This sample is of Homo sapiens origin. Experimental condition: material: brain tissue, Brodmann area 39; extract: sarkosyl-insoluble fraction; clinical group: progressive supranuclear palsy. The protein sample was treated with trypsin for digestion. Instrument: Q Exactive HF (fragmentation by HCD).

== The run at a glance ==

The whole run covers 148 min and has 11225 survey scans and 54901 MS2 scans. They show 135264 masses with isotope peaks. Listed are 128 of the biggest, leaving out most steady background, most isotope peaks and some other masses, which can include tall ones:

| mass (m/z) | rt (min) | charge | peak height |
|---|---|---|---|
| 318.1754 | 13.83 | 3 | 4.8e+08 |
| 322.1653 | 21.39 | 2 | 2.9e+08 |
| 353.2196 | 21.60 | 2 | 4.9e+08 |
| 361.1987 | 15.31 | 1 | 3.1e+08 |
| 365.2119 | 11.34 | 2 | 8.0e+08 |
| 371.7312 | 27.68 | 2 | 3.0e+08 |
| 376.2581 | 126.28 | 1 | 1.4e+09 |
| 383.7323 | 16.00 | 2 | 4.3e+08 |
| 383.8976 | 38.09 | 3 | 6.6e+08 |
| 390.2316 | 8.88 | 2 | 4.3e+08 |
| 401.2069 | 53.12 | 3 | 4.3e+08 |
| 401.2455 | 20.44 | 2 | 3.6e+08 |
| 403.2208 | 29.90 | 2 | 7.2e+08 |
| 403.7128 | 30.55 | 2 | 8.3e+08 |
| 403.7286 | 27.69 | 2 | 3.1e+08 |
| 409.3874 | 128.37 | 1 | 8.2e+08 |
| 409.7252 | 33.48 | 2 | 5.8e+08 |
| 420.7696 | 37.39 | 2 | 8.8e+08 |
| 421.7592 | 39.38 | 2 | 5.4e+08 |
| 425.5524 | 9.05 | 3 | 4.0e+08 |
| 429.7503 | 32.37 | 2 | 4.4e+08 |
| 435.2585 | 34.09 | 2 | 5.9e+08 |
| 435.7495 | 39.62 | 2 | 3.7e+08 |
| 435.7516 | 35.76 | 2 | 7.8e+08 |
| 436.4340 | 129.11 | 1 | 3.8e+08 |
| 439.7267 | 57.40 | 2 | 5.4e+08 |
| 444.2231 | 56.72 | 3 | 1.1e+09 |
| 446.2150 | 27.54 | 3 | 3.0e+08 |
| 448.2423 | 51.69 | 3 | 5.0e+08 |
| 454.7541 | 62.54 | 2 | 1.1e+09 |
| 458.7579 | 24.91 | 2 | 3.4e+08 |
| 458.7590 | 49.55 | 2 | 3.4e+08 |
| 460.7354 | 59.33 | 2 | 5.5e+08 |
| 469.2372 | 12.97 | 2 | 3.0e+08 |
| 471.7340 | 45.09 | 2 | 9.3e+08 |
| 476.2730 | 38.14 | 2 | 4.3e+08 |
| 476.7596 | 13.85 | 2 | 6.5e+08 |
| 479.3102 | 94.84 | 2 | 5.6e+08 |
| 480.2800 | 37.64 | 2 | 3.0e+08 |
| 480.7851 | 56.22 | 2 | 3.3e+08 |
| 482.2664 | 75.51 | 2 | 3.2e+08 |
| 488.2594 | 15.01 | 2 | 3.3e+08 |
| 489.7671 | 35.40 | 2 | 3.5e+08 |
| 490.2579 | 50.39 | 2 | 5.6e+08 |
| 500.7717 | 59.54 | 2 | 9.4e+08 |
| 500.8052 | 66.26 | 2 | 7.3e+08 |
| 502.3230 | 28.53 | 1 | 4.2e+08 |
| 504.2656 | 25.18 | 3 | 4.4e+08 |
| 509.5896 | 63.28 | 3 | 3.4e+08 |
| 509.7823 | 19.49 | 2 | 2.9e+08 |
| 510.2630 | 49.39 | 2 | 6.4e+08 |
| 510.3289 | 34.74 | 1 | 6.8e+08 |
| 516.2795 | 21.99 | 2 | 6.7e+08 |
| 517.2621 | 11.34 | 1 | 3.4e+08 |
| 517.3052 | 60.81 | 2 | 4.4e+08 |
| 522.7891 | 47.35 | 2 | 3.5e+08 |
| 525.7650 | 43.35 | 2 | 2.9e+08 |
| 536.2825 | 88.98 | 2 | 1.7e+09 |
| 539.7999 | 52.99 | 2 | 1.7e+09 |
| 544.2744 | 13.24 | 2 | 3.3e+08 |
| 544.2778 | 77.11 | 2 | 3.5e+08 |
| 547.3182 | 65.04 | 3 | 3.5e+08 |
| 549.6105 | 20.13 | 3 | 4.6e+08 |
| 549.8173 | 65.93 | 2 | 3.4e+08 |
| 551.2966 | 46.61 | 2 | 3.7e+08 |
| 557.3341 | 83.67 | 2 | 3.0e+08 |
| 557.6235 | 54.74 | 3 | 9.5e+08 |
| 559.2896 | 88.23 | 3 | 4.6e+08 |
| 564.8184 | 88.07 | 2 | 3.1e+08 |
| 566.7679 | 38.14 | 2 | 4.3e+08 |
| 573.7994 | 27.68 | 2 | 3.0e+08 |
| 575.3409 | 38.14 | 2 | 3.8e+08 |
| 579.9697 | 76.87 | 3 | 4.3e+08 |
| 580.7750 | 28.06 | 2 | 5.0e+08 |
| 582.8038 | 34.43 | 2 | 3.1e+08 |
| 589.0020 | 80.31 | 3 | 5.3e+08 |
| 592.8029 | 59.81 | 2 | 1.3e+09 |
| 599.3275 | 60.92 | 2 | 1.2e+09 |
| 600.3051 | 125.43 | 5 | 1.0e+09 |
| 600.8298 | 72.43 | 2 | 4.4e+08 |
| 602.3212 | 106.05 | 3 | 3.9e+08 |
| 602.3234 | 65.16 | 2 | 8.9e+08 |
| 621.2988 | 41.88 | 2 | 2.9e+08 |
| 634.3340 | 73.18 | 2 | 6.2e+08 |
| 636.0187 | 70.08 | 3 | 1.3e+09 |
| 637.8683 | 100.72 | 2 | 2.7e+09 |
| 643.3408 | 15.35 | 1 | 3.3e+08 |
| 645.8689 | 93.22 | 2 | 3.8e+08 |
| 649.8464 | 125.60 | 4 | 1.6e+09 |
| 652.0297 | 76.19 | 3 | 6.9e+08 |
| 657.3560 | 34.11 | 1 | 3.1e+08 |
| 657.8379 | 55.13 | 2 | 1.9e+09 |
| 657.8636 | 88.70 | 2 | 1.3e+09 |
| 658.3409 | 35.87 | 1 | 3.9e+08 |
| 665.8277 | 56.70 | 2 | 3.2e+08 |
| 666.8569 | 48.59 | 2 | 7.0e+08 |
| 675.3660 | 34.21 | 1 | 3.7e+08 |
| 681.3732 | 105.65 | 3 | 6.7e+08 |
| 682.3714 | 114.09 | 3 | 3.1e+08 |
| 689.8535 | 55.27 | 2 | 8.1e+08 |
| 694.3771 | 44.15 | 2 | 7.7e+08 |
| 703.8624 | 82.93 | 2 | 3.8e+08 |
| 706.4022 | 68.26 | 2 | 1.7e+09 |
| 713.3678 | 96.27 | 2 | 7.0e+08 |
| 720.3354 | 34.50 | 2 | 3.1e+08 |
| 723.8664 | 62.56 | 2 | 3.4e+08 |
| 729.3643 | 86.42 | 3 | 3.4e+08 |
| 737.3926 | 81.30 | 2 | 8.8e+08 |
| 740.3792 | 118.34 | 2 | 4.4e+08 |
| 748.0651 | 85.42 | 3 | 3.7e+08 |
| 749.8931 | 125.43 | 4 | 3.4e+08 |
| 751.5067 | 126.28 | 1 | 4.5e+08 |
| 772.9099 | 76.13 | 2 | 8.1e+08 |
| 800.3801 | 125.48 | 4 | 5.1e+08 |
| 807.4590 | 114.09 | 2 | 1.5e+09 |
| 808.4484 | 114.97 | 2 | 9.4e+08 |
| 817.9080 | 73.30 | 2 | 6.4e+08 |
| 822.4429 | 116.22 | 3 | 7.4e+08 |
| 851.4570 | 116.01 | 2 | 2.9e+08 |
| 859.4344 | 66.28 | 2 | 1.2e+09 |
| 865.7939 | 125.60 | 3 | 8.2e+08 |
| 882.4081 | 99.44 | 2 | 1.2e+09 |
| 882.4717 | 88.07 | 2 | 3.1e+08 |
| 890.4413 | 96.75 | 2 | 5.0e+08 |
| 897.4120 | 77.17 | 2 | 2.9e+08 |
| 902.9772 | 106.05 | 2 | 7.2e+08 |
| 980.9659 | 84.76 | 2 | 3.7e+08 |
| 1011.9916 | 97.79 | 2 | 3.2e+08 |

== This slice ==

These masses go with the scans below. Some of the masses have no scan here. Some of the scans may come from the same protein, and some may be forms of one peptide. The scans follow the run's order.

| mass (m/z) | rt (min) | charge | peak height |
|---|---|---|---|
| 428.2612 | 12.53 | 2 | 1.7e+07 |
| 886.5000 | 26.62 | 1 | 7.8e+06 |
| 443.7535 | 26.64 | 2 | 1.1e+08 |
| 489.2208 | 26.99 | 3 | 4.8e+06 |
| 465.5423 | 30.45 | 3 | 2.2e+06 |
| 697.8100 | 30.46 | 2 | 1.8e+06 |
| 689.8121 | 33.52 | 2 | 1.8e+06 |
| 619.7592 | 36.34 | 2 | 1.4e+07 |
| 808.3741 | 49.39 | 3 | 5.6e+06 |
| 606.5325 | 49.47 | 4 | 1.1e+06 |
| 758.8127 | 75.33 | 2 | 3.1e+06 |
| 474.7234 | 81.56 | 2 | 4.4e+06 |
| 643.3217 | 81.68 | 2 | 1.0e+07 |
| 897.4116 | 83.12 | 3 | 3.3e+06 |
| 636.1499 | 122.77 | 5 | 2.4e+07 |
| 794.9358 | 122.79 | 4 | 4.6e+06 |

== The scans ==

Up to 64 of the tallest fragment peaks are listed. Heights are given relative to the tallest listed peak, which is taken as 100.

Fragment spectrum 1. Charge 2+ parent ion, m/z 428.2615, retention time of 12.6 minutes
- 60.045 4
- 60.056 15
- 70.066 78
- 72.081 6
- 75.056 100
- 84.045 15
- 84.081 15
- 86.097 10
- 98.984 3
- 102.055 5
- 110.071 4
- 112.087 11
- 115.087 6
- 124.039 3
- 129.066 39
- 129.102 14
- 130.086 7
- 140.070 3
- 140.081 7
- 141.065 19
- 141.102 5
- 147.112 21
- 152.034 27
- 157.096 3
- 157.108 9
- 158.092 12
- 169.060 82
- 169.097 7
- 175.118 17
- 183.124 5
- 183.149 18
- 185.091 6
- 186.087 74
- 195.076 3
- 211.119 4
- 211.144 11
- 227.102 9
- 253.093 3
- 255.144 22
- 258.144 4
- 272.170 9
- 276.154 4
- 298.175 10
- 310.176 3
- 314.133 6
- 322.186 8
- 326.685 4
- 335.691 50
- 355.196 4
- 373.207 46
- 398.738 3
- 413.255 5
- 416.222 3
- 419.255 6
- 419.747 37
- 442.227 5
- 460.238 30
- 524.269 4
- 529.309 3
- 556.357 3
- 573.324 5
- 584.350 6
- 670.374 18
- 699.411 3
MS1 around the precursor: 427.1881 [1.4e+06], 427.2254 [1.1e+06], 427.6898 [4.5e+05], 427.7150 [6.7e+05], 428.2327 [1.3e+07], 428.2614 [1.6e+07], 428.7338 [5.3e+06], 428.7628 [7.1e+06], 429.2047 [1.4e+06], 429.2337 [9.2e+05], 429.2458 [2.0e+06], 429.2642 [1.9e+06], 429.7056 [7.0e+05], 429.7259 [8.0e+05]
Suggested sequence: RAVLGSPR (prob. 99%)
From: Brevican core protein (BCAN, Q96GW7)
Peaks accounted for: 60.05: immonium S, 70.07: immonium P, 72.08: immonium V, 86.10: immonium L/I, 112.09: immonium R-NH3, 157.11: y1-H2O, 158.09: y1-NH3, 175.12: y1, 211.12: b2-NH3, 255.14: y2-NH3, 258.14: internal LGS, 272.17: y2, 355.20: internal LGSP, 416.22: y4, 419.26: precursor-H2O 2+, 419.75: precursor-NH3 2+, 529.31: y5, 556.36: a6, 584.35: b6, 699.41: y7
Likely interfering peptide: GQPLSPEK [z=2] - 147.11: y1, 186.09: b2, 276.15: y2, 373.21: y3, 460.24: y4, 573.32: y5, 670.37: y6

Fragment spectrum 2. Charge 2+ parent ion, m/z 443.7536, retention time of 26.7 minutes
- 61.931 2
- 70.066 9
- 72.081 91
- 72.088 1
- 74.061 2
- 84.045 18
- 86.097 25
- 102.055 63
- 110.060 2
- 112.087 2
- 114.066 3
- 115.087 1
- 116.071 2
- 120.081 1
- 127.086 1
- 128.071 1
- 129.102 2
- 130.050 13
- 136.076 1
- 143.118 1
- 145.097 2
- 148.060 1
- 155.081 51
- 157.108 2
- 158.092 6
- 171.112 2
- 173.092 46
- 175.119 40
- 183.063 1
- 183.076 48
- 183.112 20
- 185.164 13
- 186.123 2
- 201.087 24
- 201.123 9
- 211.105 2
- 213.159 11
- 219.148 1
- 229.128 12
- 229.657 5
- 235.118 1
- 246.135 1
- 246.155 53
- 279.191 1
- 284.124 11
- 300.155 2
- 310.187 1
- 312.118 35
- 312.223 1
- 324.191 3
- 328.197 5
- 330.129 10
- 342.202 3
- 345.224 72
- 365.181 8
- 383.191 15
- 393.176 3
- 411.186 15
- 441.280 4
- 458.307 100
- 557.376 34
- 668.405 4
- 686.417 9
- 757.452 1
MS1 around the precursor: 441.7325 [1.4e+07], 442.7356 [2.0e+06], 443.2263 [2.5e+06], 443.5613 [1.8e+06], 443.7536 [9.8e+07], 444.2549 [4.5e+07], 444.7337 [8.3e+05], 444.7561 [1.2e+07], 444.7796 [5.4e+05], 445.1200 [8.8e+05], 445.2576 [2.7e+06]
Suggested sequence: EAEVLVAR (prob. 99%)
From: Brevican core protein (BCAN, Q96GW7)
Peaks accounted for: 72.08: immonium V, 84.05: immonium E-H2O, 86.10: immonium L/I, 102.06: a1, 112.09: immonium R-NH3, 143.12: internal VA-CO, 157.11: y1-H2O, 158.09: y1-NH3, 171.11: internal VA, 173.09: a2, 175.12: y1, 183.08: b2-H2O, 185.16: internal VL-CO, 201.09: b2, 213.16: internal VL, 229.13: y2-NH3, 229.66: y4 2+, 246.16: y2, 279.19: y5 2+, 300.16: internal AEV, 312.12: b3-H2O, 324.19: internal EVL-H2O, 328.20: y3-NH3, 330.13: b3, 342.20: internal EVL, 345.22: y3, 411.19: b4-H2O, 441.28: y4-NH3, 458.31: y4, 557.38: y5, 668.41: y6-H2O, 686.42: y6, 757.45: y7

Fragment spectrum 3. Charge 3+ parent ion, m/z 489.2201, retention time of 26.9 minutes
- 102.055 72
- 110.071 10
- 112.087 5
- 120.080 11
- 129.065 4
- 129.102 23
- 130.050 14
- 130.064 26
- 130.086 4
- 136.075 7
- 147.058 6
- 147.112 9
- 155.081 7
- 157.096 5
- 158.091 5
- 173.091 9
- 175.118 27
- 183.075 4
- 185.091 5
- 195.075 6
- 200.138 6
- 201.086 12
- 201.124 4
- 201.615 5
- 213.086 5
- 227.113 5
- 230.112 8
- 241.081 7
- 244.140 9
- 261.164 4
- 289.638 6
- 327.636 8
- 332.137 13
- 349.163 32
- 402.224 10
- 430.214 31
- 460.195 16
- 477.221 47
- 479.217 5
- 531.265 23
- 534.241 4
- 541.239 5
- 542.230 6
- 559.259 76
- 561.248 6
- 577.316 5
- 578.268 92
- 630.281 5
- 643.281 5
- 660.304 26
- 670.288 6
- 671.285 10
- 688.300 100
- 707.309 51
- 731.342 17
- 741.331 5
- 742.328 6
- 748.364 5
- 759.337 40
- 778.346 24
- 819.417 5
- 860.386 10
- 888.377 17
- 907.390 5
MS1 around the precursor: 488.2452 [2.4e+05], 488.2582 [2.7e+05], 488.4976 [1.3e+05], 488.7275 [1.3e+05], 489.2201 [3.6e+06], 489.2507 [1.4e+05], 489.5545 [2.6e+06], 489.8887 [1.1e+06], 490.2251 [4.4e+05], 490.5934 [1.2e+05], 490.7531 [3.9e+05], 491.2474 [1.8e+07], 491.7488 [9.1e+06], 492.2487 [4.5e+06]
Suggested sequence: RSWEEAETQC[+71.0371]R (prob. 90%)
From: Brevican core protein (BCAN, Q96GW7)
Peaks accounted for: 102.06: immonium E, 112.09: immonium R-NH3, 158.09: y1-NH3, 173.09: internal EA-CO, 175.12: y1, 183.08: internal EA-H2O, 201.09: internal EA, 227.11: b2-NH3, 230.11: internal TQ, 244.14: b2, 289.64: y4 2+, 332.14: y2-NH3, 349.16: y2, 402.22: a3, 430.21: b3, 460.20: y3-NH3, 477.22: y3, 531.27: a4, 542.23: b4-NH3, 559.26: b4, 578.27: y4, 660.30: a5, 670.29: b5-H2O, 688.30: b5, 707.31: y5, 731.34: a6, 741.33: b6-H2O, 759.34: b6, 778.35: y6, 860.39: a7, 888.38: b7, 907.39: y7

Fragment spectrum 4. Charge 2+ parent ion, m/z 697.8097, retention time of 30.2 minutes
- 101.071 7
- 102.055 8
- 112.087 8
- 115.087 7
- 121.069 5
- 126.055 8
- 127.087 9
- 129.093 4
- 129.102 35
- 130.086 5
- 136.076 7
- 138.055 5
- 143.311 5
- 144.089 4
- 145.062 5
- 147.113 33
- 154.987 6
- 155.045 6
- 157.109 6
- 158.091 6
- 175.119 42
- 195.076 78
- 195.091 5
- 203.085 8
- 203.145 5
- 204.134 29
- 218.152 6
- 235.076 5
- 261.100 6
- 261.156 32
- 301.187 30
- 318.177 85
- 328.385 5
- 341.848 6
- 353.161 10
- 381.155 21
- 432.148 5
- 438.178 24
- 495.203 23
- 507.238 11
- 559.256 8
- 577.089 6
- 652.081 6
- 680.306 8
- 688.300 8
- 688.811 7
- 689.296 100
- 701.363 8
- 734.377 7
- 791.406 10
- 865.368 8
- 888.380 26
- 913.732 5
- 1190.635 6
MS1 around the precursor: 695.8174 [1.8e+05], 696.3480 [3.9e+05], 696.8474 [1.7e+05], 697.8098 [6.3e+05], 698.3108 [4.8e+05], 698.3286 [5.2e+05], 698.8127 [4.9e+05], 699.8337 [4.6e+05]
Against scan 3, the neutral mass is about 71.03 Da lighter. The peaks in common include scan 3's b4, b5, b7 and y1. Shifted by that mass: that scan's y4 to 507.24.
Suggested sequence: RSWEEAETQCR (prob. 90%)
From: Brevican core protein (BCAN, Q96GW7)
Peaks accounted for: 101.07: immonium Q, 102.06: immonium E, 112.09: immonium R-NH3, 157.11: y1-H2O, 158.09: y1-NH3, 175.12: y1, 261.10: y2-NH3, 507.24: y4, 559.26: b4, 688.30: b5, 688.81: precursor-H2O 2+, 689.30: precursor-NH3 2+, 888.38: b7

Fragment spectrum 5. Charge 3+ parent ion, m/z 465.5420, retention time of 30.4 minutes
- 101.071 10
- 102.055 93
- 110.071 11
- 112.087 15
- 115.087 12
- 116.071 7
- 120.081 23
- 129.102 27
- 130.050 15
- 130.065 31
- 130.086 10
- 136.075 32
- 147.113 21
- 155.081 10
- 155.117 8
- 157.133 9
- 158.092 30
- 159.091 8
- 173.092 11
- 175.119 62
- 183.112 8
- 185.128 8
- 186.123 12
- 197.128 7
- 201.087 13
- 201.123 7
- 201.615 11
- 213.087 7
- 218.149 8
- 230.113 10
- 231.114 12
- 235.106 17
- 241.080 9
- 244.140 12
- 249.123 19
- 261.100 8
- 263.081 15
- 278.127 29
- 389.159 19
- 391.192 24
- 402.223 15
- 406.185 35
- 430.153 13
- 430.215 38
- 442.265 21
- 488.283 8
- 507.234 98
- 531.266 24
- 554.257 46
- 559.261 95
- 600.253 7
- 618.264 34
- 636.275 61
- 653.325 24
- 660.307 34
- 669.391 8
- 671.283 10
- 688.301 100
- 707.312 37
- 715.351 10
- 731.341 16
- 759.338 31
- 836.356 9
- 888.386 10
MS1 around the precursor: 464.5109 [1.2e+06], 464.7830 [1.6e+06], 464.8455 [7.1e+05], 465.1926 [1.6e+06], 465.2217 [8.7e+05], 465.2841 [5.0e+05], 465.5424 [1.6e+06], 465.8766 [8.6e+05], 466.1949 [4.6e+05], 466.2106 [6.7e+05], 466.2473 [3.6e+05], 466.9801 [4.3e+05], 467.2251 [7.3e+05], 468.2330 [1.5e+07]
The same neutral mass as scan 4, at another charge and at about the same time. Recurring here: scan 4's b4, b5, b7, y1 and y4.
Suggested sequence: RSWEEAETQCR (prob. 99%)
From: Brevican core protein (BCAN, Q96GW7)
Peaks accounted for: 101.07: immonium Q, 102.06: immonium E, 112.09: immonium R-NH3, 158.09: y1-NH3, 159.09: immonium W, 173.09: internal EA-CO, 175.12: y1, 201.09: internal EA, 230.11: internal TQ, 244.14: b2, 261.10: y2-NH3, 278.13: y2, 389.16: y3-NH3, 402.22: a3, 406.19: y3, 430.22: b3, 507.23: y4, 531.27: a4, 559.26: b4, 618.26: y5-H2O, 636.28: y5, 660.31: a5, 671.28: b5-NH3, 688.30: b5, 707.31: y6, 731.34: a6, 759.34: b6, 836.36: y7, 888.39: b7

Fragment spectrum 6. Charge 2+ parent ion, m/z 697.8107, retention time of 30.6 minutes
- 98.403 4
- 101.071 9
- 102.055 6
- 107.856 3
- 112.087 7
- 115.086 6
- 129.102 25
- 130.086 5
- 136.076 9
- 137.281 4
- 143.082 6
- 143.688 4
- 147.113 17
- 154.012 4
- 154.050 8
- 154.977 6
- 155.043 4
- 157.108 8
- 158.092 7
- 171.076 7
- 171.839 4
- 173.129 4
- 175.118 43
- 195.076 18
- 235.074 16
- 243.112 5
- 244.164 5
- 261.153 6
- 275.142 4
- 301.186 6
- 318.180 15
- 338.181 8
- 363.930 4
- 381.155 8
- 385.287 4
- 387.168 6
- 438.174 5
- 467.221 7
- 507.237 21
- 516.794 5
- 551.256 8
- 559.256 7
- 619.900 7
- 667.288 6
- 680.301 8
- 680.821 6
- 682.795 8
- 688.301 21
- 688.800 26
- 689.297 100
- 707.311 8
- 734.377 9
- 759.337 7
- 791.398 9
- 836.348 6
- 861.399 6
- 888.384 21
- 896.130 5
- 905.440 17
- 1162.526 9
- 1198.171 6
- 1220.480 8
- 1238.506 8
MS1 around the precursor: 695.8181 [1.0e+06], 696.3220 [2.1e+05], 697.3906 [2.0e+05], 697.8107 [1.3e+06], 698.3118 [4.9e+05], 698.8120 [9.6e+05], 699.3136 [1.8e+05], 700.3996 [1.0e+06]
Same precursor as scan 4 and at about the same time. The peaks in common include scan 4's b4, b5, b7, y1 and y4.
Suggested sequence: RSWEEAETQCR (prob. 99%)
From: Brevican core protein (BCAN, Q96GW7)
Peaks accounted for: 101.07: immonium Q, 102.06: immonium E, 112.09: immonium R-NH3, 157.11: y1-H2O, 158.09: y1-NH3, 175.12: y1, 507.24: y4, 559.26: b4, 688.30: b5, 688.80: precursor-H2O 2+, 689.30: precursor-NH3 2+, 707.31: y6, 759.34: b6, 836.35: y7, 888.38: b7, 1220.48: b10, 1238.51: y10

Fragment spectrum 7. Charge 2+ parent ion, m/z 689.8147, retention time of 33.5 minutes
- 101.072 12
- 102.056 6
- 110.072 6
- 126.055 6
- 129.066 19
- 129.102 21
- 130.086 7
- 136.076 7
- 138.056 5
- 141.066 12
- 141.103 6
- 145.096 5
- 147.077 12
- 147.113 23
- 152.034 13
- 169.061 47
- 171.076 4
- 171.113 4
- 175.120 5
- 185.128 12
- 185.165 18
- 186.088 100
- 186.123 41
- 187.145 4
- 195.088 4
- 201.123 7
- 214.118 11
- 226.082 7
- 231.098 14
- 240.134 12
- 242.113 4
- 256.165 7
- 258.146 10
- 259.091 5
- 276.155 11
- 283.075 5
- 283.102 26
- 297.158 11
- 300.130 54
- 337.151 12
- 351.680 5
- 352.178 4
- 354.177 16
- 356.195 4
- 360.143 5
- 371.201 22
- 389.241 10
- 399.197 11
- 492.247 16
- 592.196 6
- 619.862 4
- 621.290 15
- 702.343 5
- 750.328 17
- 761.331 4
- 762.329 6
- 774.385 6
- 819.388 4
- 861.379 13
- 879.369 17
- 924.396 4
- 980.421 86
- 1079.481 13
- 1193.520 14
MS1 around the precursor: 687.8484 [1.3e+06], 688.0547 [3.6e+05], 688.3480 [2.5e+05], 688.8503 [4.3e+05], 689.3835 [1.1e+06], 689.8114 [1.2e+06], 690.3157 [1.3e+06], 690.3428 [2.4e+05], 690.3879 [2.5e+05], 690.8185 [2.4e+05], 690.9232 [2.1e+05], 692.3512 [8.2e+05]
Suggested sequence: GQNVTEEECLEK (prob. 90%)
From: Glycolipid transfer protein (GLTP, Q9NZD2)
Peaks accounted for: 101.07: immonium Q, 102.06: immonium E, 129.10: y1-H2O, 130.09: y1-NH3, 147.11: y1, 169.06: b2-NH3, 186.09: b2, 186.12: internal NV-CO, 201.12: internal VT, 214.12: internal NV, 231.10: internal TE, 258.15: y2-H2O, 259.09: internal EE, 276.16: y2, 283.10: b3-NH3, 300.13: b3, 371.20: a4, 389.24: y3, 399.20: b4, 492.25: y4, 621.29: y5, 750.33: y6, 861.38: y7-H2O, 879.37: y7, 980.42: y8, 1079.48: y9, 1193.52: y10

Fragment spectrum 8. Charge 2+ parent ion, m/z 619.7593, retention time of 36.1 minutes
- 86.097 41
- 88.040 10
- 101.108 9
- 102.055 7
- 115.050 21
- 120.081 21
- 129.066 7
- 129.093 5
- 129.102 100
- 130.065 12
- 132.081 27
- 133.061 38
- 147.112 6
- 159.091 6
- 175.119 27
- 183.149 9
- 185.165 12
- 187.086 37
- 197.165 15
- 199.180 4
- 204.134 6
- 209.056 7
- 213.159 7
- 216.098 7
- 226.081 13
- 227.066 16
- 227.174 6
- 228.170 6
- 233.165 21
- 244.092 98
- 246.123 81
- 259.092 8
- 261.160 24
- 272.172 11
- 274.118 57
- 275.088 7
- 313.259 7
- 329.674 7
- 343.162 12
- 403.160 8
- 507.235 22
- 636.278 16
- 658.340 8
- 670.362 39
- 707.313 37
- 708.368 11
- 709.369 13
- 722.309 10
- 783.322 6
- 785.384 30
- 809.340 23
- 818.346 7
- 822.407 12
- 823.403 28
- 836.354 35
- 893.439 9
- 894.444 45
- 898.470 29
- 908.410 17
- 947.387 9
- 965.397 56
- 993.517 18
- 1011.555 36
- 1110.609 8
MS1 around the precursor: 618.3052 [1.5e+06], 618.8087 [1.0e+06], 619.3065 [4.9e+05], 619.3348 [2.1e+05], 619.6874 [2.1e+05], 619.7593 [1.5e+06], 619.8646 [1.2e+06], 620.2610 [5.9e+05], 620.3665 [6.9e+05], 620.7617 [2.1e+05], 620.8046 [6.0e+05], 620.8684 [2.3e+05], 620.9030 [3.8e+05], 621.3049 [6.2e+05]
Against scan 5, the neutral mass is about 156.10 Da lighter. Shared peaks include scan 5's y1, y4, y5, y6 and y7. Shifted by that mass: scan 5's b3 to 274.12 (b2 here), b4 to 403.16 (b3 here).
Suggested sequence: SWEEAETQCR (prob. 99%)
From: Brevican core protein (BCAN, Q96GW7)
Peaks accounted for: 102.06: immonium E, 159.09: immonium W, 175.12: y1, 246.12: a2, 274.12: b2, 403.16: b3, 507.24: y4, 636.28: y5, 707.31: y6, 818.35: y7-H2O, 836.35: y7, 947.39: y8-H2O, 965.40: y8

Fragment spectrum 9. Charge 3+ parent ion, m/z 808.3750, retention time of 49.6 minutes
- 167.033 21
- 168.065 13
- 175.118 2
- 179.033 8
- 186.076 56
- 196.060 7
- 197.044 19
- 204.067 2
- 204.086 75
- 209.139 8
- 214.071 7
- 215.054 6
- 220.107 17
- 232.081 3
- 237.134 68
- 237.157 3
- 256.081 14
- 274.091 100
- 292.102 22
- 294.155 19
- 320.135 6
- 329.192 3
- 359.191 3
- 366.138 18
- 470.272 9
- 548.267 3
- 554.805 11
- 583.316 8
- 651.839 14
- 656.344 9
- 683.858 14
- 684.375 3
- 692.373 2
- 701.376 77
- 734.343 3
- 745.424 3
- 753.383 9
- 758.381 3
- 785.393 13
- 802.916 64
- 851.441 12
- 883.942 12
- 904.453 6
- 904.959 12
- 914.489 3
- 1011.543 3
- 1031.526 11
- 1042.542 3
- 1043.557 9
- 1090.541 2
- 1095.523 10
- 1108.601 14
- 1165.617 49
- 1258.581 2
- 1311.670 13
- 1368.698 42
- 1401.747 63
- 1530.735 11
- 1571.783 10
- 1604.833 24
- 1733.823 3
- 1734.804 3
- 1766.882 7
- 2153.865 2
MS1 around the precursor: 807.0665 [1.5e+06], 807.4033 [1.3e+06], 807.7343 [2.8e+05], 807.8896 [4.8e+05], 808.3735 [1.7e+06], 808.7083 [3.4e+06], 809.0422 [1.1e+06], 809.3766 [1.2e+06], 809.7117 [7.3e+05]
Suggested sequence: VHGPPTETLPTPR, carrying O-linked sugar of composition HexNAc2Hex2NeuAc1 (+1021.360 Da) at an undetermined site (prob. 90%)
From: Brevican core protein (BCAN, Q96GW7)
Peaks accounted for: 168.07: ox HexNAc-2H2O, 175.12: y1, 186.08: ox HexNAc-H2O, 204.09: ox HexNAc, 209.14: a2, 237.13: b2, 274.09: ox NeuAc-H2O, 292.10: ox NeuAc, 294.16: b3, 366.14: ox HexHexNAc, 470.27: y4, 554.81: y10 2+, 583.32: y11 2+, 651.84: y12 2+, 701.38: Y0 2+, 802.92: Y1 2+, 914.49: y8, 1011.54: y9, 1108.60: y10, 1165.62: y11, 1401.75: Y0, 1604.83: Y1

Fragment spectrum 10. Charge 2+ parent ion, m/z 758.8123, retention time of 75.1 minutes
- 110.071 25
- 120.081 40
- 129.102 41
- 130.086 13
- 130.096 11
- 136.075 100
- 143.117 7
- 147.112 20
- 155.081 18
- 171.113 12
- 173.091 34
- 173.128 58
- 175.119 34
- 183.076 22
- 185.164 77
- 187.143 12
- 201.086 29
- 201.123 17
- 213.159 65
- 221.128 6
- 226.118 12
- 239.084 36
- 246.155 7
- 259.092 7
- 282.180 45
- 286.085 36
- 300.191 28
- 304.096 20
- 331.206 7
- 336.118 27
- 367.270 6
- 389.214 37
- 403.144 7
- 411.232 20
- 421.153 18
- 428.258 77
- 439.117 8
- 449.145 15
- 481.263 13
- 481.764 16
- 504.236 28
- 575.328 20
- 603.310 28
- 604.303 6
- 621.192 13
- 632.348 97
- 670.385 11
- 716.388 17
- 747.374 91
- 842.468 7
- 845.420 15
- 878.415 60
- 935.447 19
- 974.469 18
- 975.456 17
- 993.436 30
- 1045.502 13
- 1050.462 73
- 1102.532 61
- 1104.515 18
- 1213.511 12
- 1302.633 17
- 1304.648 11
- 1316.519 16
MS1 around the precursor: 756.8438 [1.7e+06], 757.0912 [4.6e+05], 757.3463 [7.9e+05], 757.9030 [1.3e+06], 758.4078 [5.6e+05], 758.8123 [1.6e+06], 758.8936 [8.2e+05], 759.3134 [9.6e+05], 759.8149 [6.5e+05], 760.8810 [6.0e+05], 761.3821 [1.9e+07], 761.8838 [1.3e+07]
Suggested sequence: EACYGDMDGFPGVR (prob. 99%)
From: Brevican core protein (BCAN, Q96GW7)
Peaks accounted for: 120.08: immonium F, 136.08: immonium Y, 155.08: internal PG, 173.09: a2, 175.12: y1, 183.08: b2-H2O, 201.09: b2, 286.09: b3-H2O, 304.10: b3, 331.21: y3, 336.12: internal YGD, 411.23: y4-NH3, 428.26: y4, 449.15: b4-H2O, 575.33: y5, 621.19: b6-H2O, 632.35: y6, 747.37: y7, 878.42: y8, 993.44: y9, 1050.46: y10, 1213.51: y11, 1316.52: y12

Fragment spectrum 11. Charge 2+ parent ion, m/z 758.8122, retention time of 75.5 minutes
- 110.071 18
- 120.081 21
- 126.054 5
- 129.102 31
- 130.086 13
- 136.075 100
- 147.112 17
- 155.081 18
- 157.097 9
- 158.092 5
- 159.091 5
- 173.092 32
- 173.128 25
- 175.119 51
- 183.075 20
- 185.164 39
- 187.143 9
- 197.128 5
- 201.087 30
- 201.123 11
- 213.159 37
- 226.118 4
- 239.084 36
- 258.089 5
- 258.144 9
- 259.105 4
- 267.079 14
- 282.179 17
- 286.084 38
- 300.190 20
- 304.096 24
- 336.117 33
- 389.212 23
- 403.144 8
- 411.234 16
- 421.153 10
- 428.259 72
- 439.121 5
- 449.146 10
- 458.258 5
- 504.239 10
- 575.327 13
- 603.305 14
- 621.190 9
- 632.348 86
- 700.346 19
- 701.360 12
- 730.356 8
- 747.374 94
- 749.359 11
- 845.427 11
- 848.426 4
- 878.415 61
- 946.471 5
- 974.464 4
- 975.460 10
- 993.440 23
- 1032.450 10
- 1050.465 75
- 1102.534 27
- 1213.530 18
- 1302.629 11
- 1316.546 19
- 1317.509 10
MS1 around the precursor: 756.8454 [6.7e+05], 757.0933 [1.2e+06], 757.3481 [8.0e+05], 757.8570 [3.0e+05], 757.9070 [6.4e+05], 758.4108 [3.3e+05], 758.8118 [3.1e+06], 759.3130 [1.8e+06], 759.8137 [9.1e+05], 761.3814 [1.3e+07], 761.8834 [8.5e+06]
The same precursor as scan 10 and at about the same time. Shared peaks include that scan's y5, y6, y7, y8, y9, y10, y11 and y12.
Suggested sequence: EACYGDMDGFPGVR (prob. 99%)
From: Brevican core protein (BCAN, Q96GW7)
Peaks accounted for: 120.08: immonium F, 129.10: internal GV-CO, 136.08: immonium Y, 155.08: internal PG, 157.10: internal GV, 158.09: y1-NH3, 173.09: a2, 175.12: y1, 183.08: b2-H2O, 201.09: b2, 239.08: internal CY-CO, 267.08: internal CY, 286.08: b3-H2O, 304.10: b3, 336.12: internal YGD, 411.23: y4-NH3, 428.26: y4, 449.15: b4-H2O, 575.33: y5, 621.19: b6-H2O, 632.35: y6, 730.36: y7-NH3, 747.37: y7, 878.42: y8, 993.44: y9, 1032.45: y10-H2O, 1050.47: y10, 1213.53: y11, 1316.55: y12

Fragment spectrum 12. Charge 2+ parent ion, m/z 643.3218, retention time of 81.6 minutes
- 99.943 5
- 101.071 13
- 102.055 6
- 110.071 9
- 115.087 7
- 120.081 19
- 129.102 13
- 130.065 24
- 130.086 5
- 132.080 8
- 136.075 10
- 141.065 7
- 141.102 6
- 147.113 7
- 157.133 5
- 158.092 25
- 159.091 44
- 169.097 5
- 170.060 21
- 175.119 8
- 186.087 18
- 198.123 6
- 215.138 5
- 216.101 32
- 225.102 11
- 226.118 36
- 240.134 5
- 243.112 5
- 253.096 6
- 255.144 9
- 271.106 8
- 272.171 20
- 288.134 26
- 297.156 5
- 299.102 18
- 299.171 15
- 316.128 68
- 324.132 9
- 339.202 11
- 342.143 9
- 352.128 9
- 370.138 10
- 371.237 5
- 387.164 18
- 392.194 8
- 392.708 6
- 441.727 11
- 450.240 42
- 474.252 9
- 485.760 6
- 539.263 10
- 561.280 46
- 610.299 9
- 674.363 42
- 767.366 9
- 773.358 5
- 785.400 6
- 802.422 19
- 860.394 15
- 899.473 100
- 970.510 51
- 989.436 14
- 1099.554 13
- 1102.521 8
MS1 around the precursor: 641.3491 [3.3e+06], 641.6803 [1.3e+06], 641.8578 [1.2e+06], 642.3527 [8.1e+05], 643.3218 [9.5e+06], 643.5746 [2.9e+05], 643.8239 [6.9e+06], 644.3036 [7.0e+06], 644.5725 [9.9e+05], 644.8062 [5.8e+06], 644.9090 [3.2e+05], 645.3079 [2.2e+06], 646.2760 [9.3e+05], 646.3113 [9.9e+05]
Suggested sequence: WEAPQISCVPR (prob. 99%)
From: Brevican core protein (BCAN, Q96GW7)
Peaks accounted for: 101.07: immonium Q, 102.06: immonium E, 141.10: internal AP-CO, 158.09: y1-NH3, 159.09: immonium W, 169.10: internal AP, 175.12: y1, 198.12: internal PQ-CO, 226.12: internal PQ, 255.14: y2-NH3, 272.17: y2, 288.13: a2, 297.16: internal APQ, 316.13: b2, 339.20: internal PQI, 371.24: y3, 387.16: b3, 392.71: y7-H2O 2+, 441.73: y8-NH3 2+, 450.24: y8 2+, 474.25: y4, 485.76: y9 2+, 561.28: y5, 674.36: y6, 785.40: y7-NH3, 802.42: y7, 899.47: y8, 970.51: y9, 1099.55: y10
Likely interfering peptide: NALESYAFNMK [z=2] - 147.11: y1, 186.09: b2, 299.17: b3, 392.19: y3, 539.26: y4, 610.30: y5, 773.36: y6, 860.39: y7, 989.44: y8, 1102.52: y9

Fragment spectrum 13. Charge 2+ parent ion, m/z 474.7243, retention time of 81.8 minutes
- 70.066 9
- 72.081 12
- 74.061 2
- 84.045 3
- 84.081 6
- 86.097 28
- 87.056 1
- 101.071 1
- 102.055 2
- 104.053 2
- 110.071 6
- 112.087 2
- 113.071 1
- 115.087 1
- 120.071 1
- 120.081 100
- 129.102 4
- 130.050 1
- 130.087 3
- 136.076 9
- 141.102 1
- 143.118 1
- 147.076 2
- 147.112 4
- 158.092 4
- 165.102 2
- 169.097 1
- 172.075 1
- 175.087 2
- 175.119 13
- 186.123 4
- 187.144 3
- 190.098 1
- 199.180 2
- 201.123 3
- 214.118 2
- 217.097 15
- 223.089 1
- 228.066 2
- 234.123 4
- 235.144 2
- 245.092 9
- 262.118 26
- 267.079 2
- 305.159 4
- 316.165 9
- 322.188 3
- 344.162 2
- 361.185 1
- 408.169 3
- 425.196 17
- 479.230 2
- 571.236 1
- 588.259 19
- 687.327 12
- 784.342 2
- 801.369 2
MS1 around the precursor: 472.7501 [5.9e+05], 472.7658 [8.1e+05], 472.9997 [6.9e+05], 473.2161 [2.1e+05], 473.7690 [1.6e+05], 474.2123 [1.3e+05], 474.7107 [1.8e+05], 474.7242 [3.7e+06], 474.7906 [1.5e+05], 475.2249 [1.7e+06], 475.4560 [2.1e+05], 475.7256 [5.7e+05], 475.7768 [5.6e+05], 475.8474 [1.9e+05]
Suggested sequence: FNVYCFR (prob. 99%)
From: Brevican core protein (BCAN, Q96GW7)
Peaks accounted for: 72.08: immonium V, 87.06: immonium N, 112.09: immonium R-NH3, 120.08: immonium F, 136.08: immonium Y, 158.09: y1-NH3, 175.12: y1, 186.12: internal NV-CO, 214.12: internal NV, 234.12: a2, 245.09: b2-NH3, 262.12: b2, 267.08: internal YC, 305.16: y2-NH3, 322.19: y2, 361.19: b3, 408.17: y3-NH3, 425.20: y3, 571.24: y4-NH3, 588.26: y4, 687.33: y5, 784.34: y6-NH3, 801.37: y6

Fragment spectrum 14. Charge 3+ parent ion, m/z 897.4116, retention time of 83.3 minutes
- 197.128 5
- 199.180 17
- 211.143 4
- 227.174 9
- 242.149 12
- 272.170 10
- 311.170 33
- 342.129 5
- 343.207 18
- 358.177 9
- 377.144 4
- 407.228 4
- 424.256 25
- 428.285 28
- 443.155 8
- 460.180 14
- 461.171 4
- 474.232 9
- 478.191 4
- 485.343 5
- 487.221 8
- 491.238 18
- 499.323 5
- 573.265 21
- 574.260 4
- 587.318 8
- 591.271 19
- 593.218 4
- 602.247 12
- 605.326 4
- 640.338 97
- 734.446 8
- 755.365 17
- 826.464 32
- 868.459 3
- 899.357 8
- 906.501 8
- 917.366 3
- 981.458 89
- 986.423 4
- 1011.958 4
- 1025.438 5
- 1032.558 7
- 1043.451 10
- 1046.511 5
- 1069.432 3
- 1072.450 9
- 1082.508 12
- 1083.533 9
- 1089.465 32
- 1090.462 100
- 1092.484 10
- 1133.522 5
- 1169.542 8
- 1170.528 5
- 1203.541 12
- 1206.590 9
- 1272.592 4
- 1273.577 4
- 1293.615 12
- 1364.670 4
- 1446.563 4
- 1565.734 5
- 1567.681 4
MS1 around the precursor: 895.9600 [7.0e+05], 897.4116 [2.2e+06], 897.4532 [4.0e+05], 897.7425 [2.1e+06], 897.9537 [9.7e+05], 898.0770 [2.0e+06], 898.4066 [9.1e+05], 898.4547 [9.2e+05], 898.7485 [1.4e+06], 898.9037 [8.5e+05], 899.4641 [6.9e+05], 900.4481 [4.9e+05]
Suggested sequence: GAIYSIPIM[+15.9949]EDGGGGSSTPEDPAEAPR (prob. 90%)
From: Brevican core protein (BCAN, Q96GW7)
Peaks accounted for: 242.15: b3, 272.17: y2, 342.13: internal PED, 343.21: y3, 358.18: internal PIM[+15.9949], 474.23: b5-H2O, 487.22: internal PIM[+15.9949]E, 491.24: y9 2+, 587.32: b6-H2O, 602.25: internal PIM[+15.9949]ED, 605.33: b6, 640.34: y6, 755.37: y7, 981.46: y9, 1043.45: y21 2+, 1082.51: y10, 1169.54: y11

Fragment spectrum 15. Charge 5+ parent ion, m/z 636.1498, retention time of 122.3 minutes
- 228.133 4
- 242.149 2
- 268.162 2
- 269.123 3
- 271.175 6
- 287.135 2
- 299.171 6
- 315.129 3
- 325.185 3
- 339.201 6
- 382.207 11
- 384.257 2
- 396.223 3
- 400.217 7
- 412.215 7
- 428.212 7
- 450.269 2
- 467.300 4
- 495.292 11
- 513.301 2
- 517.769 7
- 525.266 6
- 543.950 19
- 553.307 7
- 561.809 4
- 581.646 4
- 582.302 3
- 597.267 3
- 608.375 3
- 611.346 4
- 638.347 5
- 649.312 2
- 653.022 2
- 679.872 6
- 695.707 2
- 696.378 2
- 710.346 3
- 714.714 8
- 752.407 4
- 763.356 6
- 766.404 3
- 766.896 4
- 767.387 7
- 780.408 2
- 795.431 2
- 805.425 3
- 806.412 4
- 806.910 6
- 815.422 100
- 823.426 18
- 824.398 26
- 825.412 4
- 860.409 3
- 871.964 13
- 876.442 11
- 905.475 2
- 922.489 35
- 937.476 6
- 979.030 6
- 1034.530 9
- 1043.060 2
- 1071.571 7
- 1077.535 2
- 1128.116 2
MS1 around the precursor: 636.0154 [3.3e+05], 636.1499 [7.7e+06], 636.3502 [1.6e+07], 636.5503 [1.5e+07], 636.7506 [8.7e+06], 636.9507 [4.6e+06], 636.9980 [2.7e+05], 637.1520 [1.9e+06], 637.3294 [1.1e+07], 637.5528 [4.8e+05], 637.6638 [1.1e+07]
Suggested sequence: IAGDAPLQGVLGGALTIPC[+71.0371]HVHYLRPPPSR (prob. 90%)
From: Brevican core protein (BCAN, Q96GW7)
Peaks accounted for: 228.13: internal LGG, 242.15: b3, 299.17: internal LQG, 315.13: internal AGDA, 339.20: internal PLQ, 396.22: internal PLQG, 400.22: a5, 428.21: b5, 495.29: internal PLQGV, 525.27: b6, 543.95: y13 3+, 553.31: y5, 561.81: y9 2+, 581.65: y14 3+, 608.38: internal PLQGVL, 611.35: y10 2+, 638.35: b7, 653.02: y16 3+, 679.87: y11 2+, 695.71: y18 3+, 714.71: y19 3+, 752.41: y20 3+, 766.40: b8, 766.90: y12 2+, 795.43: a9, 806.91: y13-NH3 2+, 815.42: y13 2+, 823.43: b9, 871.96: y14 2+, 905.48: b10-NH3, 922.49: b10, 979.03: y16 2+, 1043.06: y18 2+, 1071.57: y19 2+, 1128.12: y20 2+

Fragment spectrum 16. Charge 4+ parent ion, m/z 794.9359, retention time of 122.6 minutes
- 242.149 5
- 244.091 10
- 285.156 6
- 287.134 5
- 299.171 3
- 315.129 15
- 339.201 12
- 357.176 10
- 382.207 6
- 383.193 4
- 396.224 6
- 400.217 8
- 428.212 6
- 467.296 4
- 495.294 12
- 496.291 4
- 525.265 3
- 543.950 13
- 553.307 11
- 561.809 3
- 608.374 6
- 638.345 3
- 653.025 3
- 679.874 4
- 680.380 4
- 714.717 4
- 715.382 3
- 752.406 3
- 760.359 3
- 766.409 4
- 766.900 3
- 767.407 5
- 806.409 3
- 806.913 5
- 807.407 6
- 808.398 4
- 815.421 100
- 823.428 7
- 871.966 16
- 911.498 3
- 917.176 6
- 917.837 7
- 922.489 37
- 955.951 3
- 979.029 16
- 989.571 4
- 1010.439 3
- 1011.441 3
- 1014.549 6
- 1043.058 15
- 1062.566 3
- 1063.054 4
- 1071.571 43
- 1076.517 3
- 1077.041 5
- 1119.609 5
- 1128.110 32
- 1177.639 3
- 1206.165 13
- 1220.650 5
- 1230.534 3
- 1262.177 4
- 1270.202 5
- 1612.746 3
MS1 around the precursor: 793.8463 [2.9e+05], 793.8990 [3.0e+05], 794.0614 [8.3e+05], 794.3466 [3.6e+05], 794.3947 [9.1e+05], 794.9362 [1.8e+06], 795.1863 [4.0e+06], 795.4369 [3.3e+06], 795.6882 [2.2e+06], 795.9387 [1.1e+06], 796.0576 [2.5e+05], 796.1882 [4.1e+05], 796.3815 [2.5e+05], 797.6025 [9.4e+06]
The same neutral mass as scan 15, in a different charge state and at about the same time. Shared peaks include that scan's y14 2+, y16 2+, y16 3+, y18 2+, y19 2+, y19 3+, y20 2+ and y20 3+.
Suggested sequence: IAGDAPLQGVLGGALTIPC[+71.0371]HVHYLRPPPSR (prob. 75%)
From: Brevican core protein (BCAN, Q96GW7), if the peptide is right
Peaks accounted for: 242.15: b3, 244.09: internal AGD, 285.16: internal QGV, 299.17: internal LQG, 315.13: internal AGDA, 339.20: internal PLQ, 357.18: b4, 396.22: internal PLQG, 400.22: a5, 428.21: b5, 495.29: internal PLQGV, 525.27: b6, 543.95: y13 3+, 553.31: y5, 561.81: y9 2+, 608.37: internal PLQGVL, 638.35: b7, 653.03: y16 3+, 679.87: y11 2+, 680.38: y11 2+ 13C, 714.72: y19 3+, 752.41: y20 3+, 766.41: b8, 766.90: y12 2+, 767.41: y12 2+ 13C, 806.41: b9-NH3, 806.91: y13-NH3 2+, 815.42: y13 2+, 823.43: b9, 871.97: y14 2+, 917.18: y25 3+, 922.49: b10, 979.03: y16 2+, 1014.55: y17 2+, 1043.06: y18 2+, 1062.57: y19-H2O 2+, 1063.05: y19-NH3 2+, 1071.57: y19 2+, 1119.61: y20-NH3 2+, 1128.11: y20 2+, 1177.64: y21 2+, 1206.17: y22 2+, 1220.65: b14

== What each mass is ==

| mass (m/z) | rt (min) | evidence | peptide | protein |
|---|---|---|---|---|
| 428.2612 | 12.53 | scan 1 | RAVLGSPR | BCAN |
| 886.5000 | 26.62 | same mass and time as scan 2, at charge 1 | EAEVLVAR | BCAN |
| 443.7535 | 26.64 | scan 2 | EAEVLVAR | BCAN |
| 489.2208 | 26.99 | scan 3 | RSWEEAETQC[+71.0371]R | BCAN |
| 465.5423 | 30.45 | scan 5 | RSWEEAETQCR | BCAN |
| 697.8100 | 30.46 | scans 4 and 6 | RSWEEAETQCR | BCAN |
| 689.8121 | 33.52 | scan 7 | GQNVTEEECLEK | GLTP |
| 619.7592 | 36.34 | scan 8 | SWEEAETQCR | BCAN |
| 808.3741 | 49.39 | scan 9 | VHGPPTETLPTPR plus O-linked sugar of composition HexNAc2Hex2NeuAc1 (+1021.360 Da), site not determined | BCAN |
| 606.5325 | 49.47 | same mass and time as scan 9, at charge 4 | VHGPPTETLPTPR and O-linked sugar of composition HexNAc2Hex2NeuAc1 (+1021.360 Da), position not fixed by the fragments | BCAN |
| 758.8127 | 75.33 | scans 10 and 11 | EACYGDMDGFPGVR | BCAN |
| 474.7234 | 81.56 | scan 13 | FNVYCFR | BCAN |
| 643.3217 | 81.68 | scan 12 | WEAPQISCVPR | BCAN |
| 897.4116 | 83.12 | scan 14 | GAIYSIPIM[+15.9949]EDGGGGSSTPEDPAEAPR | BCAN |
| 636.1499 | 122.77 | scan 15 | IAGDAPLQGVLGGALTIPC[+71.0371]HVHYLRPPPSR | BCAN |
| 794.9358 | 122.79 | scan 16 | IAGDAPLQGVLGGALTIPC[+71.0371]HVHYLRPPPSR (uncertain) | BCAN, if the peptide is right |

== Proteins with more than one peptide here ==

- Scans 1, 2, 3, 4, 5, 6, 8, 9, 10, 11, 12, 13, 14 and 15: 10 peptides of Brevican core protein (BCAN, Q96GW7). These scans cover residues 39-76, 87-94, 222-235, 348-354, 403-429, 535-547, 707-717 and 864-874 of its 911 residues. Scan 16 may belong here too.